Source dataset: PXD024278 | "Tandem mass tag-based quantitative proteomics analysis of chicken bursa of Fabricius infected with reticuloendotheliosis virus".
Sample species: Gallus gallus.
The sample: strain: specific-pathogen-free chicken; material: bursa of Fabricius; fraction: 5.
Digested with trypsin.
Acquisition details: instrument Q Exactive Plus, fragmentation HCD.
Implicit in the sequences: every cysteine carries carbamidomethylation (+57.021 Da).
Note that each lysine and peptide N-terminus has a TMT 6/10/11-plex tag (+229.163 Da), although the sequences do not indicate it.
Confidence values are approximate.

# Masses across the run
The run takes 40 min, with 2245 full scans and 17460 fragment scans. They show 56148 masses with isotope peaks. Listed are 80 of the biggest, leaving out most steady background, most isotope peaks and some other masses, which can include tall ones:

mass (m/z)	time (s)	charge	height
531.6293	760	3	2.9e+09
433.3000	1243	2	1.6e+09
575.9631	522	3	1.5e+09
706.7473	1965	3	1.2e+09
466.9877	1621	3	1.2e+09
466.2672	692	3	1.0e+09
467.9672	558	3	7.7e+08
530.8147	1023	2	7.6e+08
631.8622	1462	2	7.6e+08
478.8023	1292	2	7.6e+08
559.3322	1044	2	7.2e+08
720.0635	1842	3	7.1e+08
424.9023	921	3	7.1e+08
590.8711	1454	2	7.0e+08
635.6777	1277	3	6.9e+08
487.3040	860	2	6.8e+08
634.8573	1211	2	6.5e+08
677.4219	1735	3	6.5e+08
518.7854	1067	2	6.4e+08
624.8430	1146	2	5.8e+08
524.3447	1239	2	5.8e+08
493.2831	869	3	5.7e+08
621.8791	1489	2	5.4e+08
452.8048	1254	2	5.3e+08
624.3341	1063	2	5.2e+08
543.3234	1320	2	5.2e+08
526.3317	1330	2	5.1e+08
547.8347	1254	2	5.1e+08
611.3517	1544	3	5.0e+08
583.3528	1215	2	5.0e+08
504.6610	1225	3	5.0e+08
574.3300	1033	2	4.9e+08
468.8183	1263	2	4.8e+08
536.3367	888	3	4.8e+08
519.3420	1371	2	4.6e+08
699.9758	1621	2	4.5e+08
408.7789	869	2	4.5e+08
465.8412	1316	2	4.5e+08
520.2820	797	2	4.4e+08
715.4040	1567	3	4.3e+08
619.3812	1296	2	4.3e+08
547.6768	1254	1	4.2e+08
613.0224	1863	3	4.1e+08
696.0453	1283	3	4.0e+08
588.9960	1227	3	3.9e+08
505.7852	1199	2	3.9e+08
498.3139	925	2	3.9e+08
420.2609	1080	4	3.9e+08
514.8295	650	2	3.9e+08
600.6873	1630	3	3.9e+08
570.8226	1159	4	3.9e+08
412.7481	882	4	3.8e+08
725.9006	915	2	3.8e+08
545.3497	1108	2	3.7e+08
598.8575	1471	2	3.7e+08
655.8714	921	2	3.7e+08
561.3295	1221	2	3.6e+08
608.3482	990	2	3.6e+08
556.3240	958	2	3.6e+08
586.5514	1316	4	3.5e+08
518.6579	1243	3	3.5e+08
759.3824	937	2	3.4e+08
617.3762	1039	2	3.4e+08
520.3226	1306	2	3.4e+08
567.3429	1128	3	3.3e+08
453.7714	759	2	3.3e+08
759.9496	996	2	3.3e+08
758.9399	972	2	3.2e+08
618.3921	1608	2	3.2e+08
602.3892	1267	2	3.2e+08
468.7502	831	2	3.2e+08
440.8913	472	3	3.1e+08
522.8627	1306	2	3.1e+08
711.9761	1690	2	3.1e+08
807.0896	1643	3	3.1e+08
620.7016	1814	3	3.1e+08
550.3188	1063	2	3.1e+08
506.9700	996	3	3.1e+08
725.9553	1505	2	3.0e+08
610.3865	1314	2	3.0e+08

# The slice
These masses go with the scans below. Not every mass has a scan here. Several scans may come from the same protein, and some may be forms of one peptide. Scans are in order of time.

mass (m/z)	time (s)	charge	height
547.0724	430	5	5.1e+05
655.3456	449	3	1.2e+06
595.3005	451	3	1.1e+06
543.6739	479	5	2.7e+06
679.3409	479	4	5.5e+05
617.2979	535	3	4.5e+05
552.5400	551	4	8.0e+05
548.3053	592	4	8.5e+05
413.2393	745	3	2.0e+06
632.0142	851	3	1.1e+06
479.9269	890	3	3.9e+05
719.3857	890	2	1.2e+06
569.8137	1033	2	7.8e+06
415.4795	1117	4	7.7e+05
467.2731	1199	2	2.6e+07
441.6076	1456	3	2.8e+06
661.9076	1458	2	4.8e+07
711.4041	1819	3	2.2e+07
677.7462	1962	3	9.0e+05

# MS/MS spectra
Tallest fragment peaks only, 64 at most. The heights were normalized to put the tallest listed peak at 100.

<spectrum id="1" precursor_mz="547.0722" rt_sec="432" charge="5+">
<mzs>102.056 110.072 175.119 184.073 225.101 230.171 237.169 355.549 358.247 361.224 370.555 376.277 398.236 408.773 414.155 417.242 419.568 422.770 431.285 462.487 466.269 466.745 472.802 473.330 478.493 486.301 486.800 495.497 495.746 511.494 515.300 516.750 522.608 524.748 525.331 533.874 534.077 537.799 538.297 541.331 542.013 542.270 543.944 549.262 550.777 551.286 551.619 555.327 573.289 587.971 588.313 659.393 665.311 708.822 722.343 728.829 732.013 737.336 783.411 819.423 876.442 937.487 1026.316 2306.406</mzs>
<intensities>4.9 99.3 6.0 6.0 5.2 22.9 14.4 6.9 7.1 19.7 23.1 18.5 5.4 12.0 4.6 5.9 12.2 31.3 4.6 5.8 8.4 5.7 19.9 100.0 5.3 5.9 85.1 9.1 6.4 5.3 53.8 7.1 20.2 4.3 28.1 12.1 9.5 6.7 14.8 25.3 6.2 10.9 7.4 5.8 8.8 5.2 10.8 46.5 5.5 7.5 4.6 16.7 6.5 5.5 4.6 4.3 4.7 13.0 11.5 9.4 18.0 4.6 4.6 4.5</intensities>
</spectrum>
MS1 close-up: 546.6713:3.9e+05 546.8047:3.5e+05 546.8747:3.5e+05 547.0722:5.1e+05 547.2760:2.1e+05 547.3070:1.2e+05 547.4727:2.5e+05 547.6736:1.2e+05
ID: QKEQHM(+15.99)GSGGDSHGCGEPK isolated at M+2, 99%
Protein: Mini-chromosome maintenance complex-binding protein (MCMBP, Q5ZJV4)
Marked peaks: 102.056 is imm E, 110.072 is imm H, 225.101 is int SH, 230.171 is tag ion, 237.169 is y2++, 358.247 is b2++, 370.555 is b5+++, 376.277 is y1+, 419.568 is b6+++, 422.770 is b3++, 473.330 is y2+, 486.800 is b4++, 533.874 is p-CH4SO^5, 534.077 is p-CH4SO^5 isotope, 543.944 is b11+++, 550.777 is y8++, 555.327 is b5++, 659.393 is y4+, 665.311 is y11++, 708.822 is y12++, 728.829 is y13-NH3++, 737.336 is y13++, 819.423 is y5+, 876.442 is y6+

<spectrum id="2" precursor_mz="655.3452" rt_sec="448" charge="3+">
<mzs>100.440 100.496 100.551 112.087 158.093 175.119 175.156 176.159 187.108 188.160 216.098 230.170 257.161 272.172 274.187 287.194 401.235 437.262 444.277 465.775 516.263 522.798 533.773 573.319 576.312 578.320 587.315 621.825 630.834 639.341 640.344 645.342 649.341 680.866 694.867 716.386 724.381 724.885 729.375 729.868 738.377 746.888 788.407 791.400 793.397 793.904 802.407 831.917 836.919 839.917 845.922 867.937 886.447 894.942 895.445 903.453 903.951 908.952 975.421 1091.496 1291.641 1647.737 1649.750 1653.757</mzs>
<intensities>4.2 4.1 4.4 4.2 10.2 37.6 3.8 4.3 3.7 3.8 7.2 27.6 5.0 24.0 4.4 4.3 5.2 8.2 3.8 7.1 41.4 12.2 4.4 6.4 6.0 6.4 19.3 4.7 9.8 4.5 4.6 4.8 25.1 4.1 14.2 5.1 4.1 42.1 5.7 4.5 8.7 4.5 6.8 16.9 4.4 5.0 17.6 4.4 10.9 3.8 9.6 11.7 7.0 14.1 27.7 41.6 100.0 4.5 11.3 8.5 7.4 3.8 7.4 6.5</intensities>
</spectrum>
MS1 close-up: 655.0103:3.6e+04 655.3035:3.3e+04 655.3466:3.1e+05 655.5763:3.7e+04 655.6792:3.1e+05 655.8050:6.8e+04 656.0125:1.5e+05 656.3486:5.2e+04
ID: GNDKGNESQSQSVR, 99%
Protein: Target of EGR1 protein 1 (TOE1, F1N9P8)
Marked peaks: 112.087 is imm R-NH3, 158.093 is y1-NH3+, 175.119 is y1+, 187.108 is int SV, 216.098 is int SQ, 230.170 is tag ion, 257.161 is y2-NH3+, 274.187 is y2+, 287.194 is b1+, 401.235 is b2+, 437.262 is b4++, 465.775 is b5++, 516.263 is b3+, 522.798 is b6++, 576.312 is y5+, 578.320 is b7-H2O++, 587.315 is b7++, 621.825 is b8-H2O++, 630.834 is b8++, 649.341 is p-H2O+++, 694.867 is b9++, 724.885 is y11++, 729.375 is b10-H2O++, 729.868 is b10-NH3++, 738.377 is b10++, 791.400 is y7+, 793.397 is b11-H2O++, 793.904 is b11-NH3++, 802.407 is b11++, 836.919 is b12-H2O++, 845.922 is b12++, 886.447 is b13-H2O++, 895.445 is b13++, 1091.496 is y10+

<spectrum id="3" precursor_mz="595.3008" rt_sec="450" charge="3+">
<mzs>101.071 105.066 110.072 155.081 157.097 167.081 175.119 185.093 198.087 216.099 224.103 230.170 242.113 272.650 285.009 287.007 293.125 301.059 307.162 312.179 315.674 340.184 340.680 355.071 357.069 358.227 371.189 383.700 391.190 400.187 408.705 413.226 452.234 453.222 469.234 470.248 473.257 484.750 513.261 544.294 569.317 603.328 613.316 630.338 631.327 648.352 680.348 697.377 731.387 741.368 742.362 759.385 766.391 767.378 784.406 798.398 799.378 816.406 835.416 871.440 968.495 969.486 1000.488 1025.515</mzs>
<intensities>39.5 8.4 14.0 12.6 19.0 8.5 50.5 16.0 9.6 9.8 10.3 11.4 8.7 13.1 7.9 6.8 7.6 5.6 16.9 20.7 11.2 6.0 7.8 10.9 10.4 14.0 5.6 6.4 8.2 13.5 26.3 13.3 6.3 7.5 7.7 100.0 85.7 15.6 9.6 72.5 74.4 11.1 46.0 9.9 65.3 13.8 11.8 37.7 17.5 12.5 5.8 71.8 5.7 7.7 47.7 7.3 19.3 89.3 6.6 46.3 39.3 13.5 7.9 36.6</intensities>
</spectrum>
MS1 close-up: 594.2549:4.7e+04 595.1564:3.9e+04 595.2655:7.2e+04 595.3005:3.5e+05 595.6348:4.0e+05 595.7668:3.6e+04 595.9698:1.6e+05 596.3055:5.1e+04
ID: QN(+0.98)ASQGPSSQVGTHR, 99%
Protein: Target of EGR1 protein 1 (TOE1, F1N9P8)
Marked peaks: 101.071 is imm Q, 110.072 is imm H, 155.081 is int GP, 157.097 is int VG, 167.081 is int PS-H2O, 175.119 is y1+, 185.093 is int PS, 198.087 is int SQ-H2O, 216.099 is int SQ, 224.103 is int GPS-H2O, 230.170 is tag ion, 242.113 is int GPS, 312.179 is y2+, 340.184 is y6-H2O++, 340.680 is y6-NH3++, 358.227 is b1+, 383.700 is y7-H2O++, 413.226 is y3+, 452.234 is y4-H2O+, 453.222 is y4-NH3+, 470.248 is y4+, 473.257 is b2+, 484.750 is y9++, 513.261 is y10++, 544.294 is b3+, 569.317 is y5+, 603.328 is a4+, 613.316 is b4-H2O+, 631.327 is b4+, 680.348 is y6-NH3+, 697.377 is y6+, 731.387 is a5+, 741.368 is b5-H2O+, 742.362 is b5-NH3+, 759.385 is b5+, 766.391 is y7-H2O+, 767.378 is y7-NH3+, 784.406 is y7+, 798.398 is b6-H2O+, 799.378 is b6-NH3+, 816.406 is b6+, 871.440 is y8+, 968.495 is y9+, 1000.488 is b8+, 1025.515 is y10+

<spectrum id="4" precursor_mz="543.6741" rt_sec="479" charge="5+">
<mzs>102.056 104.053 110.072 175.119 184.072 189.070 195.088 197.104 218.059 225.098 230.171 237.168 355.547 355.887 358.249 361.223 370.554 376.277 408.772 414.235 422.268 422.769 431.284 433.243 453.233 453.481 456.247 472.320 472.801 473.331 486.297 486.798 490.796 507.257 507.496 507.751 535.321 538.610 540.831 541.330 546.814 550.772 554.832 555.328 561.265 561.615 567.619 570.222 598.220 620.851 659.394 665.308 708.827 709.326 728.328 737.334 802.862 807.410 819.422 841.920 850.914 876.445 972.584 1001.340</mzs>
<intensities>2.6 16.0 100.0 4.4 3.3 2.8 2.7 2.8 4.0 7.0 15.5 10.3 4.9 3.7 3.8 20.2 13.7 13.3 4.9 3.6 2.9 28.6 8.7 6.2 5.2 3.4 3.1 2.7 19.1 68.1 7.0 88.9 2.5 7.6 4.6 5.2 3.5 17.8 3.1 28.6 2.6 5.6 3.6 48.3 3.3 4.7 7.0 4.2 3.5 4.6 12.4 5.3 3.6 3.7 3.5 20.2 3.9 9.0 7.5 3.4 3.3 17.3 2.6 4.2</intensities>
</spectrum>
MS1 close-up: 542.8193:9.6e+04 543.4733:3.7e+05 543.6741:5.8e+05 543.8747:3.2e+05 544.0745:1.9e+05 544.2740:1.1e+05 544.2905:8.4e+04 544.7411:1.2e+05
ID: QKEQHMGSGGDSHGCGEPK isolated at M+1, 99%
Protein: Mini-chromosome maintenance complex-binding protein (MCMBP, Q5ZJV4)
Marked peaks: 102.056 is imm E, 104.053 is imm M, 110.072 is imm H, 189.070 is int MG, 195.088 is int HG, 197.104 is int SH-CO, 218.059 is int GC, 225.098 is int SH, 230.171 is tag ion, 237.168 is y2++, 358.249 is b2++, 370.554 is b5+++, 376.277 is y1+, 414.235 is b6+++, 422.769 is b3++, 433.243 is b7+++, 473.331 is y2+, 486.798 is b4++, 507.257 is y7++, 538.610 is b11+++, 546.814 is b5-NH3++, 550.772 is y8++, 555.328 is b5++, 567.619 is b12+++, 620.851 is b6++, 659.394 is y4+, 665.308 is y11++, 708.827 is y12++, 709.326 is y12++ isotope, 728.328 is y13-H2O++, 737.334 is y13++, 802.862 is y14++, 807.410 is b11++, 819.422 is y5+, 841.920 is b12-H2O++, 876.445 is y6+, 972.584 is b4+

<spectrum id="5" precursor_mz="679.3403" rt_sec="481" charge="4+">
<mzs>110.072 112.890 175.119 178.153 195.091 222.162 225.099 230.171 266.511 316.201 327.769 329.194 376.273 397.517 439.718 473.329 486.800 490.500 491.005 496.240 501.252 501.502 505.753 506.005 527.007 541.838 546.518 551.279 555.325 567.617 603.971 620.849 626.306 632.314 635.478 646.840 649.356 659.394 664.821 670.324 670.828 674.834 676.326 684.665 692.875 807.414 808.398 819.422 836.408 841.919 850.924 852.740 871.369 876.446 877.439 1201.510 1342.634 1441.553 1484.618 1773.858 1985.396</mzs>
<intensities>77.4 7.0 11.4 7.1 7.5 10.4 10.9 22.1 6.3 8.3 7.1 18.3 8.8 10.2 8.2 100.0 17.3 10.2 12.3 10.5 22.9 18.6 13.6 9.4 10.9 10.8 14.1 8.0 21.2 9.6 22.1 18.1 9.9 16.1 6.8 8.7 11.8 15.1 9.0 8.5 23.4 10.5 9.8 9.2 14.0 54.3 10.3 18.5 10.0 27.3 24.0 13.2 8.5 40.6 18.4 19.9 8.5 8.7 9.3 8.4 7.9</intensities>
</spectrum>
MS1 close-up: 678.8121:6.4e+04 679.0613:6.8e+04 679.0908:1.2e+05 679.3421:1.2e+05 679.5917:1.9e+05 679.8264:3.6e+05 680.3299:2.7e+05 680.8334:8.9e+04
ID: QKEQHMGSGGDSHGCGEPK isolated at M+1, 99%
Protein: Mini-chromosome maintenance complex-binding protein (MCMBP, Q5ZJV4)
Marked peaks: 110.072 is imm H, 225.099 is int SH, 230.171 is tag ion, 376.273 is y1+, 473.329 is y2+, 486.800 is b4++, 555.325 is b5++, 567.617 is b12+++, 620.849 is b6++, 632.314 is b14+++, 649.356 is b7++, 659.394 is y4+, 674.834 is p-NH3++++, 692.875 is b8++, 807.414 is b11++, 819.422 is y5+, 841.919 is b12-H2O++, 850.924 is b12++, 876.446 is y6+

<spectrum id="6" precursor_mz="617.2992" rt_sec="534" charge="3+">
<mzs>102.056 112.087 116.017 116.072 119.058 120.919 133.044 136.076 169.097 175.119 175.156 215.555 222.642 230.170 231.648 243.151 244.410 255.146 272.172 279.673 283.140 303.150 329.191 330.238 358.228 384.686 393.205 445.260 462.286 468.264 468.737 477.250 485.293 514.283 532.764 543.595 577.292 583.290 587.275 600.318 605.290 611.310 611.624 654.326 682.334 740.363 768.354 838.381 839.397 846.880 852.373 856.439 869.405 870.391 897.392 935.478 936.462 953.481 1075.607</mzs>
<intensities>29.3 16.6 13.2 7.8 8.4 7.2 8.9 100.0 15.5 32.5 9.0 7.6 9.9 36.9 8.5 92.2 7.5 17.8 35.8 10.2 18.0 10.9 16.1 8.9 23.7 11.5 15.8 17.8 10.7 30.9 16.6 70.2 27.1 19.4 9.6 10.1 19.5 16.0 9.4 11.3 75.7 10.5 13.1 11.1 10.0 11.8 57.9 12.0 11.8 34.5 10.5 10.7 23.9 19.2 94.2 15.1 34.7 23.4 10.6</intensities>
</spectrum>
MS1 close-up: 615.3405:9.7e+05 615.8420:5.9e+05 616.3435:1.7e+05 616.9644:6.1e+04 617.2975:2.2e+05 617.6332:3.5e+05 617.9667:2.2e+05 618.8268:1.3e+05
ID: QSCYEPANADGRPR, 99%
Protein: Target of EGR1 protein 1 (TOE1, F1N9P8)
Marked peaks: 102.056 is imm E, 112.087 is imm R-NH3, 133.044 is imm C(cam), 136.076 is imm Y, 169.097 is int PA, 175.119 is y1+, 230.170 is tag ion, 243.151 is y4++, 255.146 is y2-NH3+, 272.172 is y2+, 283.140 is int PAN, 330.238 is a1+, 358.228 is b1+, 384.686 is y7-NH3++, 393.205 is y7++, 445.260 is b2+, 468.264 is y4-NH3+, 468.737 is y9-NH3++, 477.250 is y9++, 485.293 is y4+, 532.764 is y10-H2O++, 577.292 is a3+, 583.290 is y5-NH3+, 587.275 is b3-H2O+, 600.318 is y5+, 605.290 is b3+, 611.624 is p-NH3+++, 654.326 is y6-NH3+, 740.363 is a4+, 768.354 is b4+, 838.381 is b13++, 856.439 is y8+, 869.405 is a5+, 897.392 is b5+, 935.478 is y9-H2O+, 936.462 is y9-NH3+, 953.481 is y9+

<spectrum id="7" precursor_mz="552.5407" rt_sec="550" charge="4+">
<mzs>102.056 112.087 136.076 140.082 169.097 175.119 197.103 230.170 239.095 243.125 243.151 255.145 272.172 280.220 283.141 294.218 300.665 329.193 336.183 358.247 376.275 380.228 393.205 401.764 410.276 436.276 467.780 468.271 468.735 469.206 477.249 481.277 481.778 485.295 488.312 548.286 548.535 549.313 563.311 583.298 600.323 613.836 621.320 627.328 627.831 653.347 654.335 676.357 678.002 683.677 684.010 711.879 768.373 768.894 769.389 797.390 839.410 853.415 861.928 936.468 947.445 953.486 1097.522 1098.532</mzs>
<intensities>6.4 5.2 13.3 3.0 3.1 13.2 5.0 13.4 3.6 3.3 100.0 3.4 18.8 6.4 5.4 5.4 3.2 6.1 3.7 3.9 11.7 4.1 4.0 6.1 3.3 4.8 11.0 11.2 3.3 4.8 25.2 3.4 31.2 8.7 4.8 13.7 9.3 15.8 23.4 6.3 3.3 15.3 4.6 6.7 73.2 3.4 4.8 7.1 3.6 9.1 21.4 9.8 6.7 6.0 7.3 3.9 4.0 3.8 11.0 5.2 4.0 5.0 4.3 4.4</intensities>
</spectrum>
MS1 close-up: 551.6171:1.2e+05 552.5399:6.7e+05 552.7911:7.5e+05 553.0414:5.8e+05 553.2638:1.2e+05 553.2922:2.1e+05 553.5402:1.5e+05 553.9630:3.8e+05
Relative to scan 6, this peptide measures about 357.26 Da heavier. Recurring here: that scan's y1+, y2+, y4+, y4++, y5+, y7++, y9+ and y9++.
ID: KQSCYEPANADGRPR, 99%
Protein: Target of EGR1 protein 1 (TOE1, F1N9P8)
Marked peaks: 102.056 is imm E, 112.087 is imm R-NH3, 136.076 is imm Y, 169.097 is int PA, 175.119 is y1+, 230.170 is tag ion, 243.151 is y4++, 255.145 is y2-NH3+, 272.172 is y2+, 283.141 is int PAN, 294.218 is b1++, 300.665 is y5++, 336.183 is y6++, 358.247 is b2++, 393.205 is y7++, 401.764 is b3++, 468.271 is y4-NH3+, 468.735 is y9-NH3++, 469.206 is int PANAD, 477.249 is y9++, 481.778 is b4++, 485.295 is y4+, 548.286 is p-NH3++++, 548.535 is p-NH3++++ isotope, 563.311 is b5++, 583.298 is y5-NH3+, 600.323 is y5+, 627.831 is b6++, 653.347 is y6-H2O+, 654.335 is y6-NH3+, 676.357 is b7++, 711.879 is b8++, 768.373 is y7-NH3+, 768.894 is b9++, 769.389 is b9++ isotope, 839.410 is y8-NH3+, 853.415 is b11-NH3++, 861.928 is b11++, 936.468 is y9-NH3+, 953.486 is y9+

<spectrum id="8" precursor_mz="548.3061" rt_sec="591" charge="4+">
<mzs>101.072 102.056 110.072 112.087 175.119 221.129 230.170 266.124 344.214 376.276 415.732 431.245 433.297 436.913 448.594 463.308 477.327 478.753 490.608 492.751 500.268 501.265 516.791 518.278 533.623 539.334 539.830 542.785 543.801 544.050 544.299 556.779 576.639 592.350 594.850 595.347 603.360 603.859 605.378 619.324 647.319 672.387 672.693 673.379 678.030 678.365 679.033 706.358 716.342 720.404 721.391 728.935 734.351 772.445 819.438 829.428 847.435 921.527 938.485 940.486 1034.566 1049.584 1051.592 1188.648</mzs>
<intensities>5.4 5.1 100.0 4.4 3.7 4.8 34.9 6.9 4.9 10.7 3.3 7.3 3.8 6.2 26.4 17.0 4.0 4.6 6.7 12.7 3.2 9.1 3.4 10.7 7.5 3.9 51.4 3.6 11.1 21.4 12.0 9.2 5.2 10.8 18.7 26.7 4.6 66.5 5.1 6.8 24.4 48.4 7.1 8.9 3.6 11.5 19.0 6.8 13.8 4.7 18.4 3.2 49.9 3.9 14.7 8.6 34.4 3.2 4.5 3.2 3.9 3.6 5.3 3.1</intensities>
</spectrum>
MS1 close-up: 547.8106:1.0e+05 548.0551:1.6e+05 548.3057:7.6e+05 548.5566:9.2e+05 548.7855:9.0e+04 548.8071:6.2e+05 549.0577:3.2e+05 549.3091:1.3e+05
ID: NSSESLHQKEESK, 99%
Protein: Supervillin (SVIL, A0A8V0XIG3)
Marked peaks: 101.072 is imm Q, 102.056 is imm E, 110.072 is imm H, 230.170 is tag ion, 266.124 is int HQ, 344.214 is b1+, 376.276 is y1+, 431.245 is b2+, 448.594 is y7+++, 463.308 is y2+, 490.608 is b9+++, 492.751 is b7++, 500.268 is b3-H2O+, 518.278 is b3+, 533.623 is b10+++, 539.830 is y5++, 543.801 is p-H2O++++, 544.050 is p-NH3++++, 544.299 is p-NH3++++ isotope, 556.779 is b8++, 576.639 is b11+++, 592.350 is y3+, 594.850 is y6-H2O++, 595.347 is y6-NH3++, 603.859 is y6++, 619.324 is a4+, 647.319 is b4+, 672.387 is y7++, 706.358 is a5+, 716.342 is b5-H2O+, 721.391 is y4+, 728.935 is y8++, 734.351 is b5+, 772.445 is y9++, 819.438 is a6+, 829.428 is b6-H2O+, 847.435 is b6+

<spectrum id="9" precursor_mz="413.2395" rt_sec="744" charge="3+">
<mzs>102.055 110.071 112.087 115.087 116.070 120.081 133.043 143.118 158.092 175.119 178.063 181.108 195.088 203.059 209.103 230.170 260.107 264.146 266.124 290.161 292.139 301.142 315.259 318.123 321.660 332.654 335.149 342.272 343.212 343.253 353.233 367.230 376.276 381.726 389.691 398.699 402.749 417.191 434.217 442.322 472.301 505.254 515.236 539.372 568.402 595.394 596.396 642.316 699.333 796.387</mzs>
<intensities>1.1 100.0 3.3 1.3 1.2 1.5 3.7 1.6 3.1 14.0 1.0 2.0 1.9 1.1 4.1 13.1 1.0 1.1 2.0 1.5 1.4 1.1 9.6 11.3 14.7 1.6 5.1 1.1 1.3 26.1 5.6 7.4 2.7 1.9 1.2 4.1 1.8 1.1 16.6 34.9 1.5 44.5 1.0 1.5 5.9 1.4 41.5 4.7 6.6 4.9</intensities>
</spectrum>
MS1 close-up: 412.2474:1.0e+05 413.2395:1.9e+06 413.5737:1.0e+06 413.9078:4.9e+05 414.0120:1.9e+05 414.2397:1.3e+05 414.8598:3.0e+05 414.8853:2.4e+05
ID: IVPGHAVCR, 99%
Protein: Semaphorin 4C (LOC107049953, A0A8V0ZKQ5)
Marked peaks: 110.071 is imm H, 112.087 is imm R-NH3, 133.043 is imm C(cam), 158.092 is y1-NH3+, 175.119 is y1+, 181.108 is int HA-CO, 195.088 is int GH, 209.103 is int HA, 230.170 is tag ion, 260.107 is int VC, 266.124 is int GHA, 292.139 is int PGH, 315.259 is a1+, 318.123 is y2-NH3+, 321.660 is y5++, 335.149 is y2+, 343.253 is b1+, 367.230 is b5++, 398.699 is y7++, 402.749 is b6++, 417.191 is y3-NH3+, 434.217 is y3+, 442.322 is b2+, 505.254 is y4+, 539.372 is b3+, 568.402 is a4+, 596.396 is b4+, 642.316 is y5+, 699.333 is y6+, 796.387 is y7+

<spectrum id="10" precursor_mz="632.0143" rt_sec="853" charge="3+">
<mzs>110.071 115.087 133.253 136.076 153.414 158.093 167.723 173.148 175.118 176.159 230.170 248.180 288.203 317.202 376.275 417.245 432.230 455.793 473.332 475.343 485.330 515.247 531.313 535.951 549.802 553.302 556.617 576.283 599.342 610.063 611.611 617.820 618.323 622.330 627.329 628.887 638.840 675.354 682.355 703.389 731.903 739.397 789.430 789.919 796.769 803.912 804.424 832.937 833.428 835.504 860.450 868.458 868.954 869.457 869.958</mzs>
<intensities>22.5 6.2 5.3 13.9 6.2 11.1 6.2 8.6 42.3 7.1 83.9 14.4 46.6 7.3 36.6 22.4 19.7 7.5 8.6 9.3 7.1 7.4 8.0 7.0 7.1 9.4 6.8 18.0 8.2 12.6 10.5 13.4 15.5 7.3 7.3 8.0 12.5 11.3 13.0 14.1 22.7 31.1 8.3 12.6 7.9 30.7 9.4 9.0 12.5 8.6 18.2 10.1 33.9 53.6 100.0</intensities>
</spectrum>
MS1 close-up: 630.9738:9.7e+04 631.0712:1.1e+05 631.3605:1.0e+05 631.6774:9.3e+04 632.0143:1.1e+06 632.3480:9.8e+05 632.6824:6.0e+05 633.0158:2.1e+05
ID: SDGSVSAATKDELR, 99%
Protein: Supervillin (SVIL, A0A8V0XIG3)
Marked peaks: 158.093 is y1-NH3+, 175.118 is y1+, 230.170 is tag ion, 288.203 is y2+, 317.202 is b1+, 417.245 is y3+, 432.230 is b2+, 515.247 is y4-NH3+, 531.313 is y7++, 576.283 is b4+, 675.354 is b5+, 703.389 is y11++, 731.903 is y12++, 739.397 is b11++, 789.430 is y13++, 803.912 is b12++, 833.428 is b7+, 860.450 is b13++

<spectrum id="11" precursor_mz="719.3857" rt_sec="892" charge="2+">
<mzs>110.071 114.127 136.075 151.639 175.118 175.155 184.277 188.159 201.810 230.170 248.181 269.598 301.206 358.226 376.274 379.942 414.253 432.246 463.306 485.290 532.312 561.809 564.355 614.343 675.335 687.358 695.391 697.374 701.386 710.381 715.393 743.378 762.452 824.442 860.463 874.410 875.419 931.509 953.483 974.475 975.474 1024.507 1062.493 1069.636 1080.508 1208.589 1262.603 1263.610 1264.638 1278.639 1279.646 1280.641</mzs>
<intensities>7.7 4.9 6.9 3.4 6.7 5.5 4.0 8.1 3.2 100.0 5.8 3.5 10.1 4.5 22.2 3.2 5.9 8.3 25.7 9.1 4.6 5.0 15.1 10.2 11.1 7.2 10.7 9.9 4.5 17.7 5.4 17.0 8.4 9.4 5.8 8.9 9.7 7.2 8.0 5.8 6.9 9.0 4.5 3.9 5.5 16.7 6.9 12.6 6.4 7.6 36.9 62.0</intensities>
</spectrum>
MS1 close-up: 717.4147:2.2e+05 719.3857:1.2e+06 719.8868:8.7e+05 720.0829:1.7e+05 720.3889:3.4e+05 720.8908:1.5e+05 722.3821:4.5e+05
ID: PSAEEMTSK, 99%
Protein: type I protein arginine methyltransferase (prmt1, A0A292SXQ0)
Marked peaks: 230.170 is tag ion, 376.274 is y1+, 414.253 is b2+, 463.306 is y2+, 485.290 is b3+, 564.355 is y3+, 614.343 is b4+, 695.391 is y4+, 710.381 is p-H2O++, 743.378 is b5+, 824.442 is y5+, 874.410 is b6+, 875.419 is b6+ isotope, 953.483 is y6+, 975.474 is b7+, 1024.507 is y7+, 1062.493 is b8+

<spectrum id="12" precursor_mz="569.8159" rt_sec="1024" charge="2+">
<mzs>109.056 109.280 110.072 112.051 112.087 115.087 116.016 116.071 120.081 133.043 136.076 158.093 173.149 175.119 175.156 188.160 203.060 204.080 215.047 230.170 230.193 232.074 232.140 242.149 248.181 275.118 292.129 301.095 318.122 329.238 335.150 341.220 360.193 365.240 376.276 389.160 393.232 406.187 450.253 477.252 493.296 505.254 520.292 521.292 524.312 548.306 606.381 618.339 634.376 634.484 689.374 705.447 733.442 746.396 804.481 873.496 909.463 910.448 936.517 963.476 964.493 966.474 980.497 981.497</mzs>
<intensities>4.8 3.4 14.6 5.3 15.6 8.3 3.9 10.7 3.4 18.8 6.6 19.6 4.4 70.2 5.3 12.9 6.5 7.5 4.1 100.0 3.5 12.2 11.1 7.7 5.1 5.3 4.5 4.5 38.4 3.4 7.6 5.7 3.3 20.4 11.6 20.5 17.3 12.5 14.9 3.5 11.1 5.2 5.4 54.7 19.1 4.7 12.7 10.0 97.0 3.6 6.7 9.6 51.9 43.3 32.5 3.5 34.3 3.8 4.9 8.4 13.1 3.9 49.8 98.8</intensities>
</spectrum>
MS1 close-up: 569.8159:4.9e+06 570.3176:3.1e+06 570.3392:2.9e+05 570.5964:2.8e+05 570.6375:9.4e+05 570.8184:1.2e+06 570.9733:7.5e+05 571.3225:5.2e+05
ID: YGALVACR, 99%
Protein: Translation elongation factor EFTs/EF1B dimerisation domain-containing protein (A0A8V1A944)
Marked peaks: 112.087 is imm R-NH3, 133.043 is imm C(cam), 136.076 is imm Y, 158.093 is y1-NH3+, 175.119 is y1+, 204.080 is int AC-CO, 230.170 is tag ion, 232.074 is int AC, 242.149 is int GAL, 318.122 is y2-NH3+, 335.150 is y2+, 341.220 is int GALV, 365.240 is a1+, 389.160 is y3-NH3+, 393.232 is b1+, 406.187 is y3+, 450.253 is b2+, 493.296 is a3+, 505.254 is y4+, 521.292 is b3+, 606.381 is a4+, 618.339 is y5+, 634.376 is b4+, 689.374 is y6+, 705.447 is a5+, 733.442 is b5+, 746.396 is y7+, 804.481 is b6+

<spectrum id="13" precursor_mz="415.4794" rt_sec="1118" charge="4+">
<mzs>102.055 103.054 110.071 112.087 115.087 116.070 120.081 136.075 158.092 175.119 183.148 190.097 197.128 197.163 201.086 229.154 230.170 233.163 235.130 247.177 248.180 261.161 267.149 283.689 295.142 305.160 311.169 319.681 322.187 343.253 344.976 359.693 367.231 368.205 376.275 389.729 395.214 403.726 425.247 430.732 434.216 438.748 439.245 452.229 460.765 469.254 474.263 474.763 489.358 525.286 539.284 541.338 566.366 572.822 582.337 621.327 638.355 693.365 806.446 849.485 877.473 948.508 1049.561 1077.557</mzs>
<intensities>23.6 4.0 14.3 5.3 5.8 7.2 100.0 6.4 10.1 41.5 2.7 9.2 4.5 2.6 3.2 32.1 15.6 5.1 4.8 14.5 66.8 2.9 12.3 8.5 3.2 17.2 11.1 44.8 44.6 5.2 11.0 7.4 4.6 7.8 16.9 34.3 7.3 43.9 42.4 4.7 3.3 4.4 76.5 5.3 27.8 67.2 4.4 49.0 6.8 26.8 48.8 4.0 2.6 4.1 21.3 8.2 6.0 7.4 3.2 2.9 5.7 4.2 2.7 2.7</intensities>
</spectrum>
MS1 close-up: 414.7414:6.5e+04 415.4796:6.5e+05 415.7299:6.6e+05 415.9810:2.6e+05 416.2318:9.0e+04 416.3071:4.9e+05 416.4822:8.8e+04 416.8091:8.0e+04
ID: HRDPAAAELFFR, 99%
Protein: Nicotinate phosphoribosyltransferase (NAPRT, A0A8V0Y6N9)
Marked peaks: 102.055 is imm E, 110.071 is imm H, 112.087 is imm R-NH3, 120.081 is imm F, 158.092 is y1-NH3+, 175.119 is y1+, 201.086 is int AE, 230.170 is tag ion, 233.163 is int LF-CO, 235.130 is y3++, 261.161 is int LF, 267.149 is int FF-CO, 295.142 is int FF, 305.160 is y2-NH3+, 311.169 is b3-NH3++, 319.681 is b3++, 322.187 is y2+, 359.693 is b4-NH3++, 367.231 is b1+, 368.205 is b4++, 395.214 is b5-NH3++, 403.726 is b5++, 430.732 is b6-NH3++, 439.245 is b6++, 452.229 is y3-NH3+, 469.254 is y3+, 474.763 is b7++, 539.284 is b8++, 582.337 is y4+, 621.327 is b3-NH3+, 638.355 is b3+, 693.365 is y5-H2O+, 806.446 is b5+, 1049.561 is a8+, 1077.557 is b8+

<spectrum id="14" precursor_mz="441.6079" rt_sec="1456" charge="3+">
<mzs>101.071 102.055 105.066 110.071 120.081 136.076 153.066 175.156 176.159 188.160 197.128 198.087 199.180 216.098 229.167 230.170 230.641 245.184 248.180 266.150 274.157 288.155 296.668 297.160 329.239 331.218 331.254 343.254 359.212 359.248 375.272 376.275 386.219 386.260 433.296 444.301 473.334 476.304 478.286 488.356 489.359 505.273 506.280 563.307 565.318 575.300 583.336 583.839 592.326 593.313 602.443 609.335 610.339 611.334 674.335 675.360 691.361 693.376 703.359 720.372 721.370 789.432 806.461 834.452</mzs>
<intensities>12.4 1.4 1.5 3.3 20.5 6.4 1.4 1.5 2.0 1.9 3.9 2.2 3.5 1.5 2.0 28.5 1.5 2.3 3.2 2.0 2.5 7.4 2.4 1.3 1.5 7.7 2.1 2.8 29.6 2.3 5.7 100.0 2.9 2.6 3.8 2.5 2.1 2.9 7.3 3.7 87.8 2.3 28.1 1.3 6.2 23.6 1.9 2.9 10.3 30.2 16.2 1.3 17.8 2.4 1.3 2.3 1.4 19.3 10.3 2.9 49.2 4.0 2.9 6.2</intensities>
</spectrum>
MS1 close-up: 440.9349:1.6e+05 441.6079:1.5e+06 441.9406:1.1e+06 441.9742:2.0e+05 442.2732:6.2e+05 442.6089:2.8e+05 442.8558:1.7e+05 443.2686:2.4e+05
ID: EFSQIIK, 98%
Protein: Fumarate hydratase, mitochondrial (FH, A0A8V0Y9B0)
Marked peaks: 101.071 is imm Q, 102.055 is imm E, 120.081 is imm F, 198.087 is int SQ-H2O, 216.098 is int SQ, 230.170 is tag ion, 245.184 is y2++, 331.218 is a1+, 359.212 is b1+, 359.248 is y1-NH3+, 376.275 is y1+, 478.286 is a2+, 489.359 is y2+, 506.280 is b2+, 565.318 is a3+, 575.300 is b3-H2O+, 593.313 is b3+, 602.443 is y3+, 693.376 is a4+, 703.359 is b4-H2O+, 721.370 is b4+, 806.461 is a5+, 834.452 is b5+

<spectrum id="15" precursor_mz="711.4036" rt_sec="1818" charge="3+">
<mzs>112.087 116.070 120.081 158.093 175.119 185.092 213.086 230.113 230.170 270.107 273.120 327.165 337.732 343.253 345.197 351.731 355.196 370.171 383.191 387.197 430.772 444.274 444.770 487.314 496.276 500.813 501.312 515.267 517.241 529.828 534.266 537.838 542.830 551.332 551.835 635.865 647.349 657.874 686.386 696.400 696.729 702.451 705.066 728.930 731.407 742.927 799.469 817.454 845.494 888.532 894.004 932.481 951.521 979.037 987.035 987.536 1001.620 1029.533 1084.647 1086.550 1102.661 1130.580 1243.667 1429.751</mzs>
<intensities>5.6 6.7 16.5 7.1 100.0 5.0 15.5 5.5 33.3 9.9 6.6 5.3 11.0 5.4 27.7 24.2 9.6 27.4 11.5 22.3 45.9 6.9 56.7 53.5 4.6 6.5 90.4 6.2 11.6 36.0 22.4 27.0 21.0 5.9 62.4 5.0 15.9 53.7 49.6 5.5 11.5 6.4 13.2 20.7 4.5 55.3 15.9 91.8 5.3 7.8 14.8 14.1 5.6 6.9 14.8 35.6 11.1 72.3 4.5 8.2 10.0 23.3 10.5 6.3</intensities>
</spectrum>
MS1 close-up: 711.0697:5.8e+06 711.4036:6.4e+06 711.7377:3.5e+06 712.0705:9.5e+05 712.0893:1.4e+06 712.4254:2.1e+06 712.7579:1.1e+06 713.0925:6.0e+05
ID: DKWLTPDGLIFPDR isolated at M+1, 99%
Protein: type I protein arginine methyltransferase (prmt1, A0A292SXQ0)
Marked peaks: 112.087 is imm R-NH3, 120.081 is imm F, 158.093 is y1-NH3+, 175.119 is y1+, 185.092 is int PD-CO, 213.086 is int PD, 230.170 is tag ion, 270.107 is int PDG, 273.120 is y2-NH3+, 345.197 is b1+, 351.731 is b2++, 370.171 is y3-NH3+, 383.191 is int PDGL, 387.197 is y3+, 444.770 is b3++, 496.276 is int PDGLI, 501.312 is b4++, 515.267 is y9++, 517.241 is y4-NH3+, 534.266 is y4+, 542.830 is b5-H2O++, 551.835 is b5++, 647.349 is y5+, 657.874 is b7++, 686.386 is b8++, 702.451 is b2+, 705.066 is p-H2O+++, 742.927 is b9++, 799.469 is b10++, 817.454 is y7+, 888.532 is b3+, 894.004 is y13++, 932.481 is y8+, 979.037 is b13++, 1001.620 is b4+, 1029.533 is y9+, 1084.647 is b5-H2O+, 1102.661 is b5+, 1130.580 is y10+, 1243.667 is y11+, 1429.751 is y12+

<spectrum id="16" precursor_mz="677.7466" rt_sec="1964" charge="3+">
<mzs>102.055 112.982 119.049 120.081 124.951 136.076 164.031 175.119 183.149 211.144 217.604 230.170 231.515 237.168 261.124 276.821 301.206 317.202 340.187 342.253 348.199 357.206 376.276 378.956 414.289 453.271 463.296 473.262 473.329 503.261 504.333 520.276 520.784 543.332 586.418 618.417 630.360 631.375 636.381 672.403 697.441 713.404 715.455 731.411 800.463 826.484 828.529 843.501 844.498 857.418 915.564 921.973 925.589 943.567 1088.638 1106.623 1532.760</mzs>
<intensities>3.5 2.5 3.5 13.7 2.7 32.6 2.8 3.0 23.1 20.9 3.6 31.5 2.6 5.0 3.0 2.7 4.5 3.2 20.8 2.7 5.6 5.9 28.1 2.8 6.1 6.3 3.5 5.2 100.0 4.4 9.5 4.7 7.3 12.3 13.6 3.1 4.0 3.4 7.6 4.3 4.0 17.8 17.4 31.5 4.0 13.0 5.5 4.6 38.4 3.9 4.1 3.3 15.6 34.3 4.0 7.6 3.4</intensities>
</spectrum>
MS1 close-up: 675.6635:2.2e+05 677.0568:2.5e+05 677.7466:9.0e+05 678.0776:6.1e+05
ID: AIESTLVYPIELPK, 90%
Protein: Semaphorin 4C (LOC107049953, A0A8V0ZKQ5)
Marked peaks: 102.055 is imm E, 136.076 is imm Y, 183.149 is int PI-CO, 211.144 is int PI, 230.170 is tag ion, 237.168 is y2++, 261.124 is int YP, 301.206 is b1+, 340.187 is int PIE, 376.276 is y1+, 414.289 is b2+, 453.271 is int PIEL, 463.296 is y6++, 473.329 is y2+, 543.332 is b3+, 586.418 is y3+, 630.360 is b4+, 697.441 is y4-H2O+, 713.404 is b5-H2O+, 715.455 is y4+, 731.411 is b5+, 800.463 is y12-H2O++, 826.484 is b6-H2O+, 828.529 is y5+, 844.498 is b6+, 915.564 is a7+, 925.589 is y6+, 943.567 is b7+, 1088.638 is y7+, 1106.623 is b8+

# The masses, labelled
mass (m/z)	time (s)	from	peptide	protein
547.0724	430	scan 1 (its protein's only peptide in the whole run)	QKEQHM(+15.99)GSGGDSHGCGEPK isolated at M+2	MCMBP (rests on one peptide)
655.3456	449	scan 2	GNDKGNESQSQSVR	TOE1
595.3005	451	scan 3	QN(+0.98)ASQGPSSQVGTHR	TOE1
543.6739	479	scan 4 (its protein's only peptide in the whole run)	QKEQHMGSGGDSHGCGEPK isolated at M+1	MCMBP (rests on one peptide)
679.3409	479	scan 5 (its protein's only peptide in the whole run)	QKEQHMGSGGDSHGCGEPK isolated at M+1	MCMBP (rests on one peptide)
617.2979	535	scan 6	QSCYEPANADGRPR	TOE1
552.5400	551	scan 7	KQSCYEPANADGRPR	TOE1
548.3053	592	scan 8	NSSESLHQKEESK	SVIL
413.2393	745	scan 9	IVPGHAVCR	Semaphorin 4C (A0A8V0ZKQ5)
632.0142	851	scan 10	SDGSVSAATKDELR	SVIL
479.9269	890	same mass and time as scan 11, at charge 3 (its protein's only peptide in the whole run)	PSAEEMTSK	prmt1 (rests on one peptide)
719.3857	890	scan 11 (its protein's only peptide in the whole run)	PSAEEMTSK	prmt1 (rests on one peptide)
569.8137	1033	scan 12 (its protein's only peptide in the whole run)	YGALVACR	Translation elongation factor EFTs/EF1B dimerisation domain-containing protein (A0A8V1A944) (rests on one peptide)
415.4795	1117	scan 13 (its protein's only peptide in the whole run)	HRDPAAAELFFR	NAPRT (rests on one peptide)
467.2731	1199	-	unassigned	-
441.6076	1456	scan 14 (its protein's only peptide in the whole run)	EFSQIIK	Fumarate hydratase, mitochondrial (A0A8V0Y9B0) (rests on one peptide)
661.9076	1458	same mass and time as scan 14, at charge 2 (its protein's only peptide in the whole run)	EFSQIIK	Fumarate hydratase, mitochondrial (A0A8V0Y9B0) (rests on one peptide)
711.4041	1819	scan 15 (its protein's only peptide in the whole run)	DKWLTPDGLIFPDR isolated at M+1	prmt1 (rests on one peptide)
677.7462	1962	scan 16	AIESTLVYPIELPK	Semaphorin 4C (A0A8V0ZKQ5)

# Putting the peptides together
- Scans 2, 3, 6 and 7: 4 peptides of Target of EGR1 protein 1 (TOE1, F1N9P8). These scans cover residues 133-146, 353-367 and 447-461 of its 534 residues.
- Scans 8 and 10: 2 peptides of Supervillin (SVIL, A0A8V0XIG3). These scans cover residues 997-1010 and 1782-1794 of its 2303 residues.
- Scans 9 and 16: 2 peptides of Semaphorin 4C (LOC107049953, A0A8V0ZKQ5). These scans cover residues 698-711 and 745-753 of its 831 residues.
- Scans 11 and 15: 2 peptides of type I protein arginine methyltransferase (prmt1, A0A292SXQ0). These scans cover residues 40-48 and 180-193 of its 369 residues.